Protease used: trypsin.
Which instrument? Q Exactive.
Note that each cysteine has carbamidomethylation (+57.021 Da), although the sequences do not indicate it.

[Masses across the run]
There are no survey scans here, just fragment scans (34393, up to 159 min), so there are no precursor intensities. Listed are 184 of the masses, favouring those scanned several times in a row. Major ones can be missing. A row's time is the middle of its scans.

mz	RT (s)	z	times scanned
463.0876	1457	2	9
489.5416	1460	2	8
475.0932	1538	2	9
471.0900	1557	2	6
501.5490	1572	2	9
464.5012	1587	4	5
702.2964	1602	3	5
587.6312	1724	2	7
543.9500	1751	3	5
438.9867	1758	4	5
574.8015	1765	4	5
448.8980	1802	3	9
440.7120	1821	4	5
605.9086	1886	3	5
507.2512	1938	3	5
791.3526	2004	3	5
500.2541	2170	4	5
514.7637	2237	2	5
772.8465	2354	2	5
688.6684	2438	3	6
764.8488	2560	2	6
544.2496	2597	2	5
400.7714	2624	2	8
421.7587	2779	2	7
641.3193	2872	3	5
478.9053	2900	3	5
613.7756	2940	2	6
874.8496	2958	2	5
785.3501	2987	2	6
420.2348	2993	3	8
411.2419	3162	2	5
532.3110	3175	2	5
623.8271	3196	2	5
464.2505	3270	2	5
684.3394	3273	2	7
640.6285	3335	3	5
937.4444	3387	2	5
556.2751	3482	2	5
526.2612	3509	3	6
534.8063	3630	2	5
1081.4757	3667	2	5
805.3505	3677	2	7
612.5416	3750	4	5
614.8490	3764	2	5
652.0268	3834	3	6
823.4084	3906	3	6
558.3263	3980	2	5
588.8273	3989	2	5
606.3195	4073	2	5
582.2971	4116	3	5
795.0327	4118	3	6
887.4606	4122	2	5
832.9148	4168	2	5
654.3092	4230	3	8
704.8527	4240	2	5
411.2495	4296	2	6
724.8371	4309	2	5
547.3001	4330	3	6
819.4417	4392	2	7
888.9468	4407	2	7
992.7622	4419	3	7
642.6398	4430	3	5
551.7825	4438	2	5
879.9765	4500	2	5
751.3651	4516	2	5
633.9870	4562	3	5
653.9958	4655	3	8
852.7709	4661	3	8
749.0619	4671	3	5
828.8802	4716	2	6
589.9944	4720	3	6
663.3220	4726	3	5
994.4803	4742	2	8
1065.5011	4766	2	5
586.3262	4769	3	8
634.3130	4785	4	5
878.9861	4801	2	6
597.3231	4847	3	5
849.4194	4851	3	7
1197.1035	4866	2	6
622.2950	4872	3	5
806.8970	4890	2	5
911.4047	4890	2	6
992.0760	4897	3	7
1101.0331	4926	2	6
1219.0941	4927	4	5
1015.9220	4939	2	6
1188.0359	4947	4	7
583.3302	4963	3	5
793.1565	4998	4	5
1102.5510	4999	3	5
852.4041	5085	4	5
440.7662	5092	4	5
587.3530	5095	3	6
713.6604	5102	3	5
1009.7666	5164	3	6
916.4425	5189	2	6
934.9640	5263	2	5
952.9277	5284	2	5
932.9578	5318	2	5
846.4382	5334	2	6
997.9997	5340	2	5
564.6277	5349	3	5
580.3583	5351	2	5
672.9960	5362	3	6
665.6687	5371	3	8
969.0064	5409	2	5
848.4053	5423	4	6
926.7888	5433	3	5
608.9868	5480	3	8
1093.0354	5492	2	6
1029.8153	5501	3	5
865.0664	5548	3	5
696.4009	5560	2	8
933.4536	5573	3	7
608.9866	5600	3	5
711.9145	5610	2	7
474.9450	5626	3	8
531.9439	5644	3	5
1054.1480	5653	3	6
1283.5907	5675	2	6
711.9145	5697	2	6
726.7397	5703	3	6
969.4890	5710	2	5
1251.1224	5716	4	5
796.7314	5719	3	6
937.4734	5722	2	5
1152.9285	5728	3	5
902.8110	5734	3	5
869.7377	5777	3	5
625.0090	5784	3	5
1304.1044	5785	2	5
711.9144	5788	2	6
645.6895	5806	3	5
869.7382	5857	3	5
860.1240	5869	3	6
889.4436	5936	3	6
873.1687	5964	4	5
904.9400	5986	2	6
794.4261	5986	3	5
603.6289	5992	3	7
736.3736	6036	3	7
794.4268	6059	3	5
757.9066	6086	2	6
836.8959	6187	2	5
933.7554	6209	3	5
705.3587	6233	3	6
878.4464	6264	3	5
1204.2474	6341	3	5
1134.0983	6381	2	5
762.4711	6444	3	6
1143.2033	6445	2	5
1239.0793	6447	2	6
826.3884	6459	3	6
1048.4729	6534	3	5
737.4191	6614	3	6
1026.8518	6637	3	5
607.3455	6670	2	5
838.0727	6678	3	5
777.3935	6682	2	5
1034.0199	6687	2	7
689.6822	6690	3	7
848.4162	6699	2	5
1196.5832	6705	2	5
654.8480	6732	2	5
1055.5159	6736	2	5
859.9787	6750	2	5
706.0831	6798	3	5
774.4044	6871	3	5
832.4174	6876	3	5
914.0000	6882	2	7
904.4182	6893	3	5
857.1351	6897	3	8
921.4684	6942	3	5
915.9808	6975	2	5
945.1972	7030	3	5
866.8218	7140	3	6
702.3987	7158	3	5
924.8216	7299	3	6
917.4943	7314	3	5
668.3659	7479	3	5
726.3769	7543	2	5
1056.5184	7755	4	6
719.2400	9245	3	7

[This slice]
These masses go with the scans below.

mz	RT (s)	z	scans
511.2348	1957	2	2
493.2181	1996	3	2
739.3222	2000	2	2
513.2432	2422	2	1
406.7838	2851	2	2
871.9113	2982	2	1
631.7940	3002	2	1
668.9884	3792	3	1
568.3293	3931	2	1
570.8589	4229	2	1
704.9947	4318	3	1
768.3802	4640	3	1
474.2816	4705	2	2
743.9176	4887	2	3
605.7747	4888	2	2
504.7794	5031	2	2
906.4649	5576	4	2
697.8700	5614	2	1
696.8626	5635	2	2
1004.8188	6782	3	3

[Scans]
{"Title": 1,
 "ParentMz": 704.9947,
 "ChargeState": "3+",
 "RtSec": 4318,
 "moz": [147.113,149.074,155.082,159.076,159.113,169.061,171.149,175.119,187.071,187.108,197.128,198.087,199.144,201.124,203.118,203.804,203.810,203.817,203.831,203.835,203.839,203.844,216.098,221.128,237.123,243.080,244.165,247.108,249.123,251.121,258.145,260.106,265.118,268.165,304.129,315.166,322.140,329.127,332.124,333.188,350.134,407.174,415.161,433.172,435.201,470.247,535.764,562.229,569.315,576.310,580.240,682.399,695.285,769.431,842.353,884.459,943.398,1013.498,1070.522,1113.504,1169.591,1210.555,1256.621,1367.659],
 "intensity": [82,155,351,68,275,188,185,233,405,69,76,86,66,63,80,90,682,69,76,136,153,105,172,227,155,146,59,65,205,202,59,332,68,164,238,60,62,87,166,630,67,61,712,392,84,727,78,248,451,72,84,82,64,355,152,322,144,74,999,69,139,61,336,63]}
Proposed sequence: EGYTFMQSVGEDSLVHGTR
Est. probability: 99%
Runners-up: none found
Peak labels: a2 = 159.08; internal SV-28 = 159.11; b2-18 = 169.06; y1 = 175.12; b2 = 187.07; internal SV = 187.11; internal QS-18 = 198.09; internal SL = 201.12; internal QS = 216.10; internal TF-28 = 221.13; internal YT-28 = 237.12; internal YT-18 = 247.11; internal TF = 249.12; internal MQ = 260.11; internal YT = 265.12; internal QSV = 315.17; a3 = 322.14; b3-18 = 332.12; y3 = 333.19; b3 = 350.13; internal FMQ = 407.17; b4-18 = 433.17; y4 = 470.25; y10^2 = 535.76; y5 = 569.32; b5-18 = 580.24; y6 = 682.40; y7 = 769.43; y8 = 884.46; y9 = 1013.50; y10 = 1070.52; y11 = 1169.59; y12 = 1256.62; y13-17 = 1367.66
Likely interfering peptide: VVPGLTFEMCQK/2 at m/z 704.85, with y1 = 147.11; b2 = 199.14; y3 = 435.20; y5 = 695.29; y6 = 842.35; y7 = 943.40; y9 = 1113.50; y10 = 1210.56

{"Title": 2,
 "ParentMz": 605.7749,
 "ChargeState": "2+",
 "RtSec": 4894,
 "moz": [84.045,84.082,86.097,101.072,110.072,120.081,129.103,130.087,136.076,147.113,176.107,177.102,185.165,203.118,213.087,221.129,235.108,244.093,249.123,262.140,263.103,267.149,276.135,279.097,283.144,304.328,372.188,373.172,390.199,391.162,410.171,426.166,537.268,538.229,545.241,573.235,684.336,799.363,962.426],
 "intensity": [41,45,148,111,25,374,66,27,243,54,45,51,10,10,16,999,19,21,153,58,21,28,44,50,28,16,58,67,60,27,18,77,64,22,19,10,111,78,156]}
Proposed sequence: TFYDFFQDK
Est. probability: 99%
Runners-up: none found
Peak labels: immonium Q-17 = 84.05; immonium K-17 = 84.08; immonium Q = 101.07; immonium F = 120.08; y1-18 = 129.10; y1-17 = 130.09; immonium Y = 136.08; y1 = 147.11; a2 = 221.13; internal DF-28 = 235.11; internal QD = 244.09; b2 = 249.12; y2 = 262.14; internal DF = 263.10; internal FQ = 276.14; internal YD = 279.10; y3-18 = 372.19; y3-17 = 373.17; y3 = 390.20; internal FQD = 391.16; internal DFF = 410.17; internal FYD = 426.17; y4 = 537.27; internal DFFQ = 538.23; internal FYDF = 573.24; y5 = 684.34; y6 = 799.36; y7 = 962.43

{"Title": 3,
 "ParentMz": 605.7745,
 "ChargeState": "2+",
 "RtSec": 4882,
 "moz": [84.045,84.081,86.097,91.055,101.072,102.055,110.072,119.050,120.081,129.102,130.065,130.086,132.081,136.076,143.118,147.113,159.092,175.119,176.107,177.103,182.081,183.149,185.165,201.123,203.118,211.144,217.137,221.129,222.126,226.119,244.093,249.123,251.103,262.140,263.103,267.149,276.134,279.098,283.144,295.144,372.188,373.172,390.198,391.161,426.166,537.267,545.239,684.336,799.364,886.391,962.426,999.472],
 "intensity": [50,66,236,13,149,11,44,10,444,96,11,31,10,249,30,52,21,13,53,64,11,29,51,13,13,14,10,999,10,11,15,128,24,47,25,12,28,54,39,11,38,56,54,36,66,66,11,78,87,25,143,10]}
Same precursor as scan 2 and at about the same time. The peaks in common include that scan's b2, y1, y2, y3, y4, y5, y6 and y7.
Proposed sequence: TFYDFFQDK
Est. probability: 99%
Runners-up: none found
Peak labels: immonium Q-17 = 84.05; immonium K-17 = 84.08; immonium Q = 101.07; immonium F = 120.08; y1-18 = 129.10; y1-17 = 130.09; immonium Y = 136.08; y1 = 147.11; a2 = 221.13; internal QD = 244.09; b2 = 249.12; internal YD-28 = 251.10; y2 = 262.14; internal DF = 263.10; internal FF-28 = 267.15; internal FQ = 276.13; internal YD = 279.10; internal FF = 295.14; y3-18 = 372.19; y3-17 = 373.17; y3 = 390.20; internal FQD = 391.16; internal FYD = 426.17; y4 = 537.27; y5 = 684.34; y6 = 799.36; y7 = 962.43

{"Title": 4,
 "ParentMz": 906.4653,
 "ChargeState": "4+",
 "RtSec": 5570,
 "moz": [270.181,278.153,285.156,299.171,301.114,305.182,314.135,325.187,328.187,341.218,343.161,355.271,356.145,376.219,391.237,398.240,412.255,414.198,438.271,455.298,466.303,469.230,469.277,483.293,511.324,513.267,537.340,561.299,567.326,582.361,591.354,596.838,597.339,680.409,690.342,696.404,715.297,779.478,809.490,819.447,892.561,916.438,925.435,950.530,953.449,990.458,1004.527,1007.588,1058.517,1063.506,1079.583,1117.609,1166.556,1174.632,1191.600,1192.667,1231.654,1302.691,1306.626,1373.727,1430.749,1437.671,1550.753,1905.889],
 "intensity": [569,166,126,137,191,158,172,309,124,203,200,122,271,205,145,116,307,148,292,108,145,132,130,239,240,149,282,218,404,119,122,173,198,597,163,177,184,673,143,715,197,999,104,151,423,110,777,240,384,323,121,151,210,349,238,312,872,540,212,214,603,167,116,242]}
Proposed sequence: GGKPNLIVLDNAVTDPLPEELMDKFPEEGQAGTK
Est. probability: 99%
Runners-up: none found
Peak labels: internal NAV = 285.16; internal DNA = 301.11; y3 = 305.18; internal TDP = 314.14; internal PNL = 325.19; internal VLD = 328.19; internal NLI = 341.22; internal LDN = 343.16; internal PEE = 356.15; y4 = 376.22; internal LDNA = 414.20; b9-17^2 = 438.27; internal LPEE = 469.23; internal PNLIV = 537.34; y6 = 561.30; b6 = 567.33; b12^2 = 596.84; b12^2+i = 597.34; b7 = 680.41; y7 = 690.34; internal PEELMD = 715.30; b8 = 779.48; b9 = 892.56; y9 = 916.44; y17^2 = 953.45; b10 = 1007.59; y19^2 = 1058.52; y10 = 1063.51; y21^2 = 1166.56; y11 = 1191.60; b12 = 1192.67; y12 = 1306.63; y13 = 1437.67; y14 = 1550.75; y17 = 1905.89

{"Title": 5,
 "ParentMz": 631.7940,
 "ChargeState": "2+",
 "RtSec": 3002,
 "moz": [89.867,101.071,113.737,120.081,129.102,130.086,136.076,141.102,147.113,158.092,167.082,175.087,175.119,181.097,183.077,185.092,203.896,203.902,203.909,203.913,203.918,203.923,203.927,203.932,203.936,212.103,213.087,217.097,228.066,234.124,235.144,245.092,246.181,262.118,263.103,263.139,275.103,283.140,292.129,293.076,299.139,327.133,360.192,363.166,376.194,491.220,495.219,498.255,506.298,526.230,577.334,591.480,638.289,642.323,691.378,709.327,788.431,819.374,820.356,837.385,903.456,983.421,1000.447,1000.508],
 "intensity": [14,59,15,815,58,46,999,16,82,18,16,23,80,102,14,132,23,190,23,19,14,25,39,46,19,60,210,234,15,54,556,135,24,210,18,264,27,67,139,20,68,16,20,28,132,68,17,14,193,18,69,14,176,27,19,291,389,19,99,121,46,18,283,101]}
Proposed sequence: VYYQAFDSNR
Est. probability: 99%
Runners-up: none found
Peak labels: immonium Q = 101.07; immonium F = 120.08; immonium Y = 136.08; y1-17 = 158.09; y1 = 175.12; a2 = 235.14; internal FD = 263.10; b2 = 263.14; internal YQ = 292.13; internal YY-28 = 299.14; internal YY = 327.13; internal YQA = 363.17; y3 = 376.19; y4 = 491.22; internal YYQA = 526.23; y5 = 638.29; y6 = 709.33; y7-18 = 819.37; y7-17 = 820.36; y7 = 837.39; y8-17 = 983.42; y8 = 1000.45
Likely interfering peptide: FNPDPNAPYVK/2 at m/z 631.31, with y1 = 147.11; y2 = 246.18; b2 = 262.12; y4 = 506.30; y5 = 577.33; y6 = 691.38; y7 = 788.43; y8 = 903.46; y9 = 1000.51

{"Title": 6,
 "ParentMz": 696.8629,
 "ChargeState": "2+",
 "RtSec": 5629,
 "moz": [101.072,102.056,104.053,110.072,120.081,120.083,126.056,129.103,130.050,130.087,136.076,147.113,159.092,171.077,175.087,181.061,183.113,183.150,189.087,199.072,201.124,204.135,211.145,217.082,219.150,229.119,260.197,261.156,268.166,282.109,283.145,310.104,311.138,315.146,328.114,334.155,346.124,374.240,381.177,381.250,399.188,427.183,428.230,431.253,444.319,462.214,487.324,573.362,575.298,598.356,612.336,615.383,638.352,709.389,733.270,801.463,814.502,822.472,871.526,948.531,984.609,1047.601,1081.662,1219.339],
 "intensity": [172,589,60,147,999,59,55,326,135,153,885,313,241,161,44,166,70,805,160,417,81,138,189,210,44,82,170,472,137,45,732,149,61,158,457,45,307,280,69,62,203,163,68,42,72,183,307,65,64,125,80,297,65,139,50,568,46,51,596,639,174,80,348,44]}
Proposed sequence: ESEVFWQLLGGK
Est. probability: 99%
Runners-up: none found
Peak labels: immonium Q = 101.07; a1 = 102.06; immonium F = 120.08; y1-18 = 129.10; y1-17 = 130.09; y1 = 147.11; immonium W = 159.09; a2 = 189.09; b2-18 = 199.07; internal EV-28 = 201.12; y2 = 204.14; b2 = 217.08; internal EV = 229.12; y3 = 261.16; internal WQ = 315.15; b3-18 = 328.11; internal FW = 334.16; b3 = 346.12; y4 = 374.24; b4-18 = 427.18; internal WQL = 428.23; internal FWQ = 462.21; y5 = 487.32; internal FWQL = 575.30; y6-17 = 598.36; y6 = 615.38; y7 = 801.46; y8 = 948.53; y9 = 1047.60
Likely interfering peptide: YFPLGLQEALLK/2 at m/z 696.40, with y2 = 260.20; b2 = 311.14; y4 = 444.32; y5 = 573.36; y7 = 814.50; y8 = 871.53; y9 = 984.61; y10 = 1081.66

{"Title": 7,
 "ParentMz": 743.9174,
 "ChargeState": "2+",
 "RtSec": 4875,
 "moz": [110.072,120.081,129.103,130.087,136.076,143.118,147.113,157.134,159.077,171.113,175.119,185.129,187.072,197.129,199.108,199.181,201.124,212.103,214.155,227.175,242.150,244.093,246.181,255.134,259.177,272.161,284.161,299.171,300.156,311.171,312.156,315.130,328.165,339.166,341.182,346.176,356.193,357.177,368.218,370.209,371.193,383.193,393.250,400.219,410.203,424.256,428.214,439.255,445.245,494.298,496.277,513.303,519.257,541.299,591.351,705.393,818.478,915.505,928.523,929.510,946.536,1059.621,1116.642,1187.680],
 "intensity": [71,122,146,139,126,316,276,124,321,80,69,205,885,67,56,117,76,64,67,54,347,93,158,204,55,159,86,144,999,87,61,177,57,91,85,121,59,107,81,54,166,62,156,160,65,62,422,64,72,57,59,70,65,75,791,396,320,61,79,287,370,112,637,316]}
Proposed sequence: DALAGIQLNPTFVK
Est. probability: 99%
Runners-up: none found
Peak labels: immonium F = 120.08; y1-18 = 129.10; y1-17 = 130.09; internal GI-28 = 143.12; y1 = 147.11; internal AL-28 = 157.13; a2 = 159.08; internal GI = 171.11; internal AL = 185.13; b2 = 187.07; internal PT = 199.11; internal NP = 212.10; internal IQ-28 = 214.16; internal IQ = 242.15; y2 = 246.18; a3 = 272.16; internal GIQ = 299.17; b3 = 300.16; internal PTF-18 = 328.17; internal PTF = 346.18; internal QLN = 356.19; internal AGIQ = 370.21; b4 = 371.19; y3 = 393.25; a5 = 400.22; b5-18 = 410.20; b5 = 428.21; internal PTFV = 445.25; y4 = 494.30; a6 = 513.30; b6 = 541.30; y5 = 591.35; y6 = 705.39; y7 = 818.48; y8-18 = 928.52; y8-17 = 929.51; y8 = 946.54; y9 = 1059.62; y10 = 1116.64; y11 = 1187.68

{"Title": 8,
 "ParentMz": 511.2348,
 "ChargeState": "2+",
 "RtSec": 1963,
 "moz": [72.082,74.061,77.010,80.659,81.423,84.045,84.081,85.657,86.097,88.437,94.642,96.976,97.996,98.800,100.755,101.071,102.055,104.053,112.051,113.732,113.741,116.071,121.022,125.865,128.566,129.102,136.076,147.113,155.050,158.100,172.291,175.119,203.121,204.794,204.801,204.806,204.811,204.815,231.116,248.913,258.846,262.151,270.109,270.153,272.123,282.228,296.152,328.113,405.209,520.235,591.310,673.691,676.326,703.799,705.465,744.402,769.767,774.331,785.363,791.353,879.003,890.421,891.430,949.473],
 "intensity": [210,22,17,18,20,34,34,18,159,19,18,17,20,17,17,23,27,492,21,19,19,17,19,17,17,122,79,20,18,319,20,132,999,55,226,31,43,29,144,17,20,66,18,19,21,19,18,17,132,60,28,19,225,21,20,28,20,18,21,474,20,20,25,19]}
Proposed sequence: MVDGVDTER
Est. probability: 99%
Runners-up: none found
Peak labels: immonium V = 72.08; immonium T = 74.06; immonium E-18 = 84.05; immonium E = 102.06; immonium M = 104.05; y1 = 175.12; a2 = 203.12; b2 = 231.12; internal VDG = 272.12; y3 = 405.21; y4 = 520.24; y6 = 676.33; y7-17 = 774.33; y7 = 791.35; y8 = 890.42

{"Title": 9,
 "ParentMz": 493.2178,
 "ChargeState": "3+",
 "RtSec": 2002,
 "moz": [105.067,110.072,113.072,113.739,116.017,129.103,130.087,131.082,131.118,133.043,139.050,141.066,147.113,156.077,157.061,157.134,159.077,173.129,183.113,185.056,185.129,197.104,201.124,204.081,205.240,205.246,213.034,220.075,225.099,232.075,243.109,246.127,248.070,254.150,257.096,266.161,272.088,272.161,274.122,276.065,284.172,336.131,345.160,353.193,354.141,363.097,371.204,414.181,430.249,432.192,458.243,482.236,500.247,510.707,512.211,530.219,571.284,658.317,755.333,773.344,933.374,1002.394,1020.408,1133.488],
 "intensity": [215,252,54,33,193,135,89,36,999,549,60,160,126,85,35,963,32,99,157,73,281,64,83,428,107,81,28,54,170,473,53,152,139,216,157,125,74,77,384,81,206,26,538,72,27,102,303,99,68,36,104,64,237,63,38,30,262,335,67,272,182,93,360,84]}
Proposed sequence: LCALSCDSAESHK
Est. probability: 99%
Runners-up: none found
Peak labels: immonium H = 110.07; y1-18 = 129.10; y1-17 = 130.09; immonium C(cam) = 133.04; y1 = 147.11; a2 = 246.13; internal ALS-18 = 254.15; y2-18 = 266.16; internal ALS = 272.16; b2 = 274.12; y2 = 284.17; internal ESH-18 = 336.13; b3 = 345.16; y3-18 = 353.19; internal ESH = 354.14; internal SCD = 363.10; y3 = 371.20; a4 = 430.25; internal CALS = 432.19; b4 = 458.24; y4-18 = 482.24; y4 = 500.25; y9^2 = 510.71; y5 = 571.28; y6 = 658.32; y7-18 = 755.33; y7 = 773.34; y8 = 933.37; y9-18 = 1002.39; y9 = 1020.41; y10 = 1133.49

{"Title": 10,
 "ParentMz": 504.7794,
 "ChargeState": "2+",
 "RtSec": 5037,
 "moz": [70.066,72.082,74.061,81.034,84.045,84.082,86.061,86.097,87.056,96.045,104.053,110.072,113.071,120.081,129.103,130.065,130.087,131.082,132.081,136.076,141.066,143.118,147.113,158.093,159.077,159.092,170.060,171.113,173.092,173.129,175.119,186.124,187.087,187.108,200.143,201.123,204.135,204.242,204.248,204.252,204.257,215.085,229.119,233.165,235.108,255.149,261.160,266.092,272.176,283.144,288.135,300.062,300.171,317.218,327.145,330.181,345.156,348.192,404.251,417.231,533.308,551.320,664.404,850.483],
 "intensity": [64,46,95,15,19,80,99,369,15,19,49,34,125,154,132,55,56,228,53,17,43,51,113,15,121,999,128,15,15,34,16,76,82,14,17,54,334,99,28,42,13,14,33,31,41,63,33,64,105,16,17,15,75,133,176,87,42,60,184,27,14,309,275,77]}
Proposed sequence: GTWLFSIGK
Est. probability: 99%
Runners-up: none found
Peak labels: immonium T = 74.06; immonium K-17 = 84.08; immonium L/I = 86.10; immonium F = 120.08; y1-18 = 129.10; y1-17 = 130.09; a2 = 131.08; b2-18 = 141.07; internal IG-28 = 143.12; y1 = 147.11; b2 = 159.08; immonium W = 159.09; internal IG = 171.11; internal SI-28 = 173.13; y2-18 = 186.12; y2-17 = 187.11; internal SI = 201.12; y2 = 204.14; internal LF-28 = 233.17; internal FS = 235.11; internal LF = 261.16; internal WL-28 = 272.18; internal TW = 288.14; internal WL = 300.17; y3 = 317.22; b3-18 = 327.15; internal LFS-18 = 330.18; b3 = 345.16; internal LFS = 348.19; y4 = 404.25; y7-17^2 = 417.23; y5-18 = 533.31; y5 = 551.32; y6 = 664.40; y7 = 850.48

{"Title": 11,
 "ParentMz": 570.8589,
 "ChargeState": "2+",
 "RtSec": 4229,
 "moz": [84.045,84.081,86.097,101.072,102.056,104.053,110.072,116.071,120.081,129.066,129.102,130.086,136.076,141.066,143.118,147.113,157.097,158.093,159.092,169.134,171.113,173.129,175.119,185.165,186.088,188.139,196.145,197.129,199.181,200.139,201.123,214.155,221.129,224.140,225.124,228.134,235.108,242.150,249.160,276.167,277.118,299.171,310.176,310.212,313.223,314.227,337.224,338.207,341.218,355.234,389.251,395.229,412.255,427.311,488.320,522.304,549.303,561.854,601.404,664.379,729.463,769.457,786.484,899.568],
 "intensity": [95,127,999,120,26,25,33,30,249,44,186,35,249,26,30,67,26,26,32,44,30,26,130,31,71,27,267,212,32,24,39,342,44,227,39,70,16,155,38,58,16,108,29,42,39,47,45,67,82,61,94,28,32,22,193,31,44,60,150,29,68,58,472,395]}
Proposed sequence: QLIGQIVLTR
Est. probability: 99%
Runners-up: none found
Peak labels: immonium Q-17 = 84.05; immonium L/I = 86.10; a1 = 101.07; internal IG-28 = 143.12; y1-17 = 158.09; internal IG = 171.11; y1 = 175.12; internal GQ = 186.09; a2 = 214.16; b2-18 = 224.14; b2-17 = 225.12; b2 = 242.15; y2 = 276.17; internal IGQ = 299.17; b3-18 = 337.22; b3-17 = 338.21; internal QIV = 341.22; b3 = 355.23; y3 = 389.25; b4-17 = 395.23; b4 = 412.26; y4 = 488.32; b5-18 = 522.30; precursor-18^2 = 561.85; y5 = 601.40; y6 = 729.46; y7-17 = 769.46; y7 = 786.48; y8 = 899.57

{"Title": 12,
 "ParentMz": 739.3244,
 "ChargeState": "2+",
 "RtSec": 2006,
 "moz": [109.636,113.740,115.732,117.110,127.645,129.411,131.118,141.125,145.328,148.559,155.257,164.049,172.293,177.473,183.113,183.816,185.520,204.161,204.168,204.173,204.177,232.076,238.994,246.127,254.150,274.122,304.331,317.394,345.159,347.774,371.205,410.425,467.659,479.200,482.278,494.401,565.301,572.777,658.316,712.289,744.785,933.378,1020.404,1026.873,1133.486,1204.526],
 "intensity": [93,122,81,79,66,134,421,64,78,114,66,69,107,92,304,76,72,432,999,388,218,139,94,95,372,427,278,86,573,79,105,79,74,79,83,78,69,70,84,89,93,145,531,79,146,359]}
Same neutral mass as scan 9, at another charge and at about the same time. The peaks in common include that scan's b2, b3, y3, y6, y8, y9 and y10.
Proposed sequence: LCALSCDSAESHK
Est. probability: 99%
Runners-up: none found
Peak labels: a2 = 246.13; b2 = 274.12; b3 = 345.16; y3 = 371.21; y6 = 658.32; y8 = 933.38; y9 = 1020.40; y10 = 1133.49; y11 = 1204.53

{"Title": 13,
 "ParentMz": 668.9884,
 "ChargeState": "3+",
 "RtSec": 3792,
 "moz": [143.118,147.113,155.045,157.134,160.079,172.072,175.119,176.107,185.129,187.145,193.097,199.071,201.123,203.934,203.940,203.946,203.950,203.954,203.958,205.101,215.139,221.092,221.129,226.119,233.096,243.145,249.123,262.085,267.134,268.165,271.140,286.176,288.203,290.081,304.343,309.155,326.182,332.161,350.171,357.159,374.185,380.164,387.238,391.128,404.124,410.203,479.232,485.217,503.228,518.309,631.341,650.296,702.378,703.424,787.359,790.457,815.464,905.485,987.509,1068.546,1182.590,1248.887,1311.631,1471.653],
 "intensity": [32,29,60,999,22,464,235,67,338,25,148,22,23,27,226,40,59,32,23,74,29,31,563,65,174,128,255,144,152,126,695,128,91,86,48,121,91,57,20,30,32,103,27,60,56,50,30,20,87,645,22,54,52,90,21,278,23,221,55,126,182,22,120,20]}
Proposed sequence: AITFTCENYDSGKPFVR
Est. probability: 99%
Runners-up: none found
Peak labels: a2 = 157.13; y1 = 175.12; b2 = 185.13; internal IT-28 = 187.15; internal IT = 215.14; internal TF-28 = 221.13; internal TF = 249.12; internal TC = 262.09; b3-18 = 268.17; b3 = 286.18; internal CE = 290.08; internal TFT-18 = 332.16; internal TFT = 350.17; internal TCE = 391.13; internal CEN = 404.12; y4 = 518.31; y6 = 703.42; y7 = 790.46; y8 = 905.49; y9 = 1068.55; y10 = 1182.59; y11 = 1311.63; y12 = 1471.65

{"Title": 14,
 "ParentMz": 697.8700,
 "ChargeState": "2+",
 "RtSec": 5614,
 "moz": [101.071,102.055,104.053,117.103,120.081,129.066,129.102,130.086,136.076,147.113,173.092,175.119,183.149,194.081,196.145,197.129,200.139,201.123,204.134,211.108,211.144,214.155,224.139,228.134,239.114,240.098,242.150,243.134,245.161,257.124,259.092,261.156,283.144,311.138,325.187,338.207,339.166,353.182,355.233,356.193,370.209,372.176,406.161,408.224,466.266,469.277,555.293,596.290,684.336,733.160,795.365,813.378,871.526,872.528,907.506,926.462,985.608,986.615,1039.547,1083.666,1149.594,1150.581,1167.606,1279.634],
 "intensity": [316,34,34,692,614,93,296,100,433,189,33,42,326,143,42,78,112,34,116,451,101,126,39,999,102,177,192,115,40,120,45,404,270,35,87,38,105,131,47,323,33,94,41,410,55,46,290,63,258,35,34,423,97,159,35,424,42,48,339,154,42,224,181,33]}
Proposed sequence: VQQLLEEFFGGK
Est. probability: 75%
Runners-up: none found
Peak labels: immonium Q = 101.07; immonium E = 102.06; immonium F = 120.08; y1-18 = 129.10; y1-17 = 130.09; y1 = 147.11; a2 = 200.14; y2 = 204.13; b2-17 = 211.11; internal QL-28 = 214.16; b2 = 228.13; internal QL = 242.15; internal LE = 243.13; internal QQ = 257.12; internal EE = 259.09; y3 = 261.16; b3-17 = 339.17; internal QLL = 355.23; b3 = 356.19; internal QQL = 370.21; internal LEE = 372.18; internal EEF = 406.16; y4 = 408.22; b4 = 469.28; y5 = 555.29; y6 = 684.34; y7-18 = 795.37; y7 = 813.38; y8 = 926.46; y9 = 1039.55; y10-18 = 1149.59; y10-17 = 1150.58; y10 = 1167.61

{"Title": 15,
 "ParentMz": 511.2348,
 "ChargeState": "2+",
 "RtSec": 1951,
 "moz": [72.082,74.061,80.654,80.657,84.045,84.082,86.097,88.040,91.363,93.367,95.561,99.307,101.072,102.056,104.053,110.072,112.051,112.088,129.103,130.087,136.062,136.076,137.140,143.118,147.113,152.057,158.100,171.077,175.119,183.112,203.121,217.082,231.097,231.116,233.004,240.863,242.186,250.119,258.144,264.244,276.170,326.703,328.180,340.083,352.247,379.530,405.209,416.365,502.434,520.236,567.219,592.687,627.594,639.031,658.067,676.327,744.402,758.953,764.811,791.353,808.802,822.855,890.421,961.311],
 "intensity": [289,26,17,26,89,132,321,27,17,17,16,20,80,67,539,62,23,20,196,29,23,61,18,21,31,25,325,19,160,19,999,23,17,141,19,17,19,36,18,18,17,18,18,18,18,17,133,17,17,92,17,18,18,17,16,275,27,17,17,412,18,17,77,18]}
The same precursor as scan 8 and at about the same time. Recurring here: scan 8's b2, y1, y3, y4, y6, y7 and y8.
Proposed sequence: MVDGVDTER
Est. probability: 99%
Runners-up: none found
Peak labels: immonium V = 72.08; immonium T = 74.06; immonium E-18 = 84.05; immonium D = 88.04; immonium E = 102.06; immonium M = 104.05; immonium R-17 = 112.09; y1 = 175.12; a2 = 203.12; internal DT = 217.08; internal TE = 231.10; b2 = 231.12; y3 = 405.21; y4 = 520.24; y6 = 676.33; y7 = 791.35; y8 = 890.42

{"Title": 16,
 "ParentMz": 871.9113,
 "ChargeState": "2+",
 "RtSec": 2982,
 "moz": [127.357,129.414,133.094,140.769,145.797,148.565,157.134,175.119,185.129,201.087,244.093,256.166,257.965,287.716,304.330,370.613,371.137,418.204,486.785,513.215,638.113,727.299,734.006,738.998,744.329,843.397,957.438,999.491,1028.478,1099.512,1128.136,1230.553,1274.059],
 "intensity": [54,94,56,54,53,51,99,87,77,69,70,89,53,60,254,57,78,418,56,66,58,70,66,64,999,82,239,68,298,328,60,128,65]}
Proposed sequence: unidentified

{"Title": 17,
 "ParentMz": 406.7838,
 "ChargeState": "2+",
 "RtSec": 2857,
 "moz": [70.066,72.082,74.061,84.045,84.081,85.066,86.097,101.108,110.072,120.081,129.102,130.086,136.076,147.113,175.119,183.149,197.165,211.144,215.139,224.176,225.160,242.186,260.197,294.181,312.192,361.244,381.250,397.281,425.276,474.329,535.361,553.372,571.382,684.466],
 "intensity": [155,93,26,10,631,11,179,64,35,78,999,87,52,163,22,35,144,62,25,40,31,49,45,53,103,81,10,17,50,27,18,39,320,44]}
Proposed sequence: KLPIITK
Est. probability: 80%
Runners-up: KLPITIK (20%)
Peak labels for the first candidate: immonium P = 70.07; immonium T = 74.06; immonium K-17 = 84.08; immonium L/I = 86.10; a1 = 101.11; y1-18 = 129.10; y1-17 = 130.09; y1 = 147.11; b2-18 = 224.18; b2-17 = 225.16; b2 = 242.19; y3 = 361.24; internal PIIT = 425.28; y4 = 474.33; y5-18 = 553.37; y5 = 571.38; y6 = 684.47

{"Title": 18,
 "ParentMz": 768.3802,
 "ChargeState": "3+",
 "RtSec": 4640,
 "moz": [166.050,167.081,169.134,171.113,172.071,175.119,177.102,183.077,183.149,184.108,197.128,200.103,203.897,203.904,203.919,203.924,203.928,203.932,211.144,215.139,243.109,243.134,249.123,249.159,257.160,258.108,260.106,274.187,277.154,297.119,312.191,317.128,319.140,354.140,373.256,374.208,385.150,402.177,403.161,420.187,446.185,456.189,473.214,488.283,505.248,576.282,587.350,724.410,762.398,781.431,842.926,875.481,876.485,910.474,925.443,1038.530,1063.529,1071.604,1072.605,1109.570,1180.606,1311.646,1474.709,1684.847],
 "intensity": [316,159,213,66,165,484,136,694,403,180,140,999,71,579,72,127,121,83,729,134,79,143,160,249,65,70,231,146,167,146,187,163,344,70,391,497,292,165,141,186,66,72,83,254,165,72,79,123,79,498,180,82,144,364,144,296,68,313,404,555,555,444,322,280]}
Proposed sequence: AQNGFTPLYMAAQEGHVDVVR
Est. probability: 99%
Runners-up: none found
Peak labels: internal NG = 172.07; y1 = 175.12; b2-17 = 183.08; internal PL-28 = 183.15; b2 = 200.10; internal PL = 211.14; internal QN = 243.11; internal FT = 249.12; internal LY-28 = 249.16; y2-17 = 257.16; internal QE = 258.11; y2 = 274.19; internal LY = 277.15; b3-17 = 297.12; internal TPL = 312.19; internal NGF = 319.14; b4-17 = 354.14; y3 = 373.26; internal PLY = 374.21; internal NGFT = 420.19; y4 = 488.28; internal PLYM = 505.25; internal PLYMA = 576.28; y5 = 587.35; y6 = 724.41; y7 = 781.43; y15^2 = 842.93; y8 = 910.47; y9 = 1038.53; y10 = 1109.57; y11 = 1180.61; y12 = 1311.65; y13 = 1474.71; y15 = 1684.85

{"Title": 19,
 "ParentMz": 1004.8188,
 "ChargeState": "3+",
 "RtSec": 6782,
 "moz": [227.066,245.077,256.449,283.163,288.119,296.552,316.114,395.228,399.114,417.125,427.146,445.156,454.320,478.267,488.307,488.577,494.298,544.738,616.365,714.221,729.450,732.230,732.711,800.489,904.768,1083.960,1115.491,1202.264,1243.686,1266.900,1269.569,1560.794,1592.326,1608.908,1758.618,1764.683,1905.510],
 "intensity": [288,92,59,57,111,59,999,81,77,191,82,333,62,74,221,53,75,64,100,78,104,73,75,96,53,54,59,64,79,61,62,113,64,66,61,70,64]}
Proposed sequence: [Acetyl]-SDAEGDDVQPTPVVGEMDINTALQEVLK
Est. probability: 90%
Runners-up: none found
Peak labels: b2-18 = 227.07; b2 = 245.08; a3 = 288.12; b3 = 316.11; internal PTPV = 395.23; internal EGDD = 417.13; b4-18 = 427.15; b4 = 445.16; y4 = 488.31; internal PTPVV = 494.30; y5 = 616.37; b7-18 = 714.22; y6 = 729.45; b7 = 732.23; y7 = 800.49; y11 = 1243.69; y14 = 1560.79

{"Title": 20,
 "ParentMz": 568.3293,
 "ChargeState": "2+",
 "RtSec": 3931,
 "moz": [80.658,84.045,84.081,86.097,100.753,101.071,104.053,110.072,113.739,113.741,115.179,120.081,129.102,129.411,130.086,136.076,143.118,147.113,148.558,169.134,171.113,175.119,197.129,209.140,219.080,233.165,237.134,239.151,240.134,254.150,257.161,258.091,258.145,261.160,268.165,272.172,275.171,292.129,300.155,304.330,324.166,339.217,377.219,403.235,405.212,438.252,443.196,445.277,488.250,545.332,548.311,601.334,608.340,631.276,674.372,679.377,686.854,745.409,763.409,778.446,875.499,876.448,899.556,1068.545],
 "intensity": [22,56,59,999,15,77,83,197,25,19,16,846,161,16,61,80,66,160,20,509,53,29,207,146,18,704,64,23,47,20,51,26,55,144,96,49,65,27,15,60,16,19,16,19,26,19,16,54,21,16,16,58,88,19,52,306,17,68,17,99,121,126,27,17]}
Proposed sequence: FLPVAYGIQK
Est. probability: 99%
Runners-up: none found
Peak labels: immonium Q-17 = 84.05; immonium K-17 = 84.08; immonium L/I = 86.10; immonium Q = 101.07; immonium F = 120.08; y1-18 = 129.10; y1-17 = 130.09; immonium Y = 136.08; internal VA-28 = 143.12; y1 = 147.11; internal PV-28 = 169.13; internal VA = 171.11; internal PV = 197.13; a2 = 233.17; y2-18 = 257.16; y2-17 = 258.15; b2 = 261.16; internal PVA = 268.17; y2 = 275.17; internal AYG = 292.13; internal AYGI = 405.21; y8^2 = 438.25; y4 = 445.28; internal PVAYG = 488.25; internal PVAYGI = 601.33; y5 = 608.34; y6 = 679.38; y7 = 778.45; y8 = 875.50
Likely interfering peptide: FIMAEGELVK/2 at m/z 568.81, with y5 = 545.33; y6 = 674.37; y7 = 745.41; y8 = 876.45

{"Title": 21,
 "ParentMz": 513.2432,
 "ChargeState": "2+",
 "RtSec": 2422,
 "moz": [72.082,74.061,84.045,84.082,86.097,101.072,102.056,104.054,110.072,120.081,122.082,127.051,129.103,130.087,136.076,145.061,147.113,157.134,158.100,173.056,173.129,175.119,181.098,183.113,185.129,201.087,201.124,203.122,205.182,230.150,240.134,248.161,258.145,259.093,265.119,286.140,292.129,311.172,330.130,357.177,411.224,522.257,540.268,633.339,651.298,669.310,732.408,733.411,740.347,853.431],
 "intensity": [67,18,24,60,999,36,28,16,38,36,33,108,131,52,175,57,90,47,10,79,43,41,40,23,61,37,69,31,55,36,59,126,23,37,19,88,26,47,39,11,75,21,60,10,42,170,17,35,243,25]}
Proposed sequence: GDLAEEYTK
Est. probability: 99%
Runners-up: none found
Peak labels: immonium T = 74.06; immonium E-18 = 84.05; immonium K-17 = 84.08; immonium L/I = 86.10; immonium E = 102.06; y1-18 = 129.10; y1-17 = 130.09; immonium Y = 136.08; a2 = 145.06; y1 = 147.11; internal LA-28 = 157.13; b2 = 173.06; internal LA = 185.13; internal AE = 201.09; y2-18 = 230.15; y2 = 248.16; a3 = 258.15; internal EE = 259.09; internal YT = 265.12; b3 = 286.14; internal AEE = 330.13; b4 = 357.18; y3 = 411.22; y4-18 = 522.26; y4 = 540.27; y5-18 = 651.30; y5 = 669.31; y6 = 740.35; y7 = 853.43

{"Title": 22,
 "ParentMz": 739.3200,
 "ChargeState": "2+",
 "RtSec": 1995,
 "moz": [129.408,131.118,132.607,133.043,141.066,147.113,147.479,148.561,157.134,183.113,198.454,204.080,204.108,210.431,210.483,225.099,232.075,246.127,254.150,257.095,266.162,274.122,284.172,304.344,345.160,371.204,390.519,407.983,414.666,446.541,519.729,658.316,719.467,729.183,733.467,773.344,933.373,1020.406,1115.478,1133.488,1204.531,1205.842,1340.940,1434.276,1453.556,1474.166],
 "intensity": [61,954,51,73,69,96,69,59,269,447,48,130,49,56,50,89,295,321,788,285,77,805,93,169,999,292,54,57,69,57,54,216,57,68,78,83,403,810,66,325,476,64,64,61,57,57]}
Same neutral mass as scan 9, at another charge and at about the same time. The peaks in common include that scan's y1, y2, y3, y6, y7, y8, y9 and y10.
Proposed sequence: LCALSCDSAESHK
Est. probability: 90%
Runners-up: none found
Peak labels: immonium C(cam) = 133.04; y1 = 147.11; internal CA-28 = 204.08; internal SH = 225.10; internal CA = 232.08; a2 = 246.13; y2-18 = 266.16; b2 = 274.12; y2 = 284.17; b3 = 345.16; y3 = 371.20; y6 = 658.32; y7 = 773.34; y8 = 933.37; y9 = 1020.41; y10-18 = 1115.48; y10 = 1133.49; y11 = 1204.53

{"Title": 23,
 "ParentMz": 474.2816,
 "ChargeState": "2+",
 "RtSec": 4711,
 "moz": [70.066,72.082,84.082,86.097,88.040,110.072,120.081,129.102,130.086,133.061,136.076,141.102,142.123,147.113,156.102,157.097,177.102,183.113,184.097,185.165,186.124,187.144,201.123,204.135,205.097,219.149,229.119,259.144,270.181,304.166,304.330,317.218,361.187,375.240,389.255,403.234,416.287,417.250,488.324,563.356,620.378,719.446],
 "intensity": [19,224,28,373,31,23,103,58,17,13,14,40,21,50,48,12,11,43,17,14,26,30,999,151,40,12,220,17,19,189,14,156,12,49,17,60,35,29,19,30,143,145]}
Proposed sequence: DIVGFVIGK
Est. probability: 99%
Runners-up: none found
Peak labels: immonium V = 72.08; immonium K-17 = 84.08; immonium L/I = 86.10; a1 = 88.04; immonium F = 120.08; y1-18 = 129.10; y1-17 = 130.09; y1 = 147.11; internal VG = 157.10; internal GF-28 = 177.10; y2-18 = 186.12; a2 = 201.12; y2 = 204.14; internal GF = 205.10; b2 = 229.12; internal IVG = 270.18; internal VGF = 304.17; y3 = 317.22; internal VGFV = 403.23; y4 = 416.29; internal IVGF = 417.25; y5 = 563.36; y6 = 620.38; y7 = 719.45

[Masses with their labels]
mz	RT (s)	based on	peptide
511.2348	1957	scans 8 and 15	MVDGVDTER
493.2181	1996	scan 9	LCALSCDSAESHK
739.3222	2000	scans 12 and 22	LCALSCDSAESHK
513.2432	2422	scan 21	GDLAEEYTK
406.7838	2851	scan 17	KLPIITK (uncertain)
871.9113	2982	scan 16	no label
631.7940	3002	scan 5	VYYQAFDSNR
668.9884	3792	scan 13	AITFTCENYDSGKPFVR
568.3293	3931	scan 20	FLPVAYGIQK
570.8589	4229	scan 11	QLIGQIVLTR
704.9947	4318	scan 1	EGYTFMQSVGEDSLVHGTR
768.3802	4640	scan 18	AQNGFTPLYMAAQEGHVDVVR
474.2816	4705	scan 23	DIVGFVIGK
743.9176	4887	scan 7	DALAGIQLNPTFVK
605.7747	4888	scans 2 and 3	TFYDFFQDK
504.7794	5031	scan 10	GTWLFSIGK
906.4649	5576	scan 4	GGKPNLIVLDNAVTDPLPEELMDKFPEEGQAGTK
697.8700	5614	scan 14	VQQLLEEFFGGK (uncertain)
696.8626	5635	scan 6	ESEVFWQLLGGK
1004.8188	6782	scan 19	[Acetyl]-SDAEGDDVQPTPVVGEMDINTALQEVLK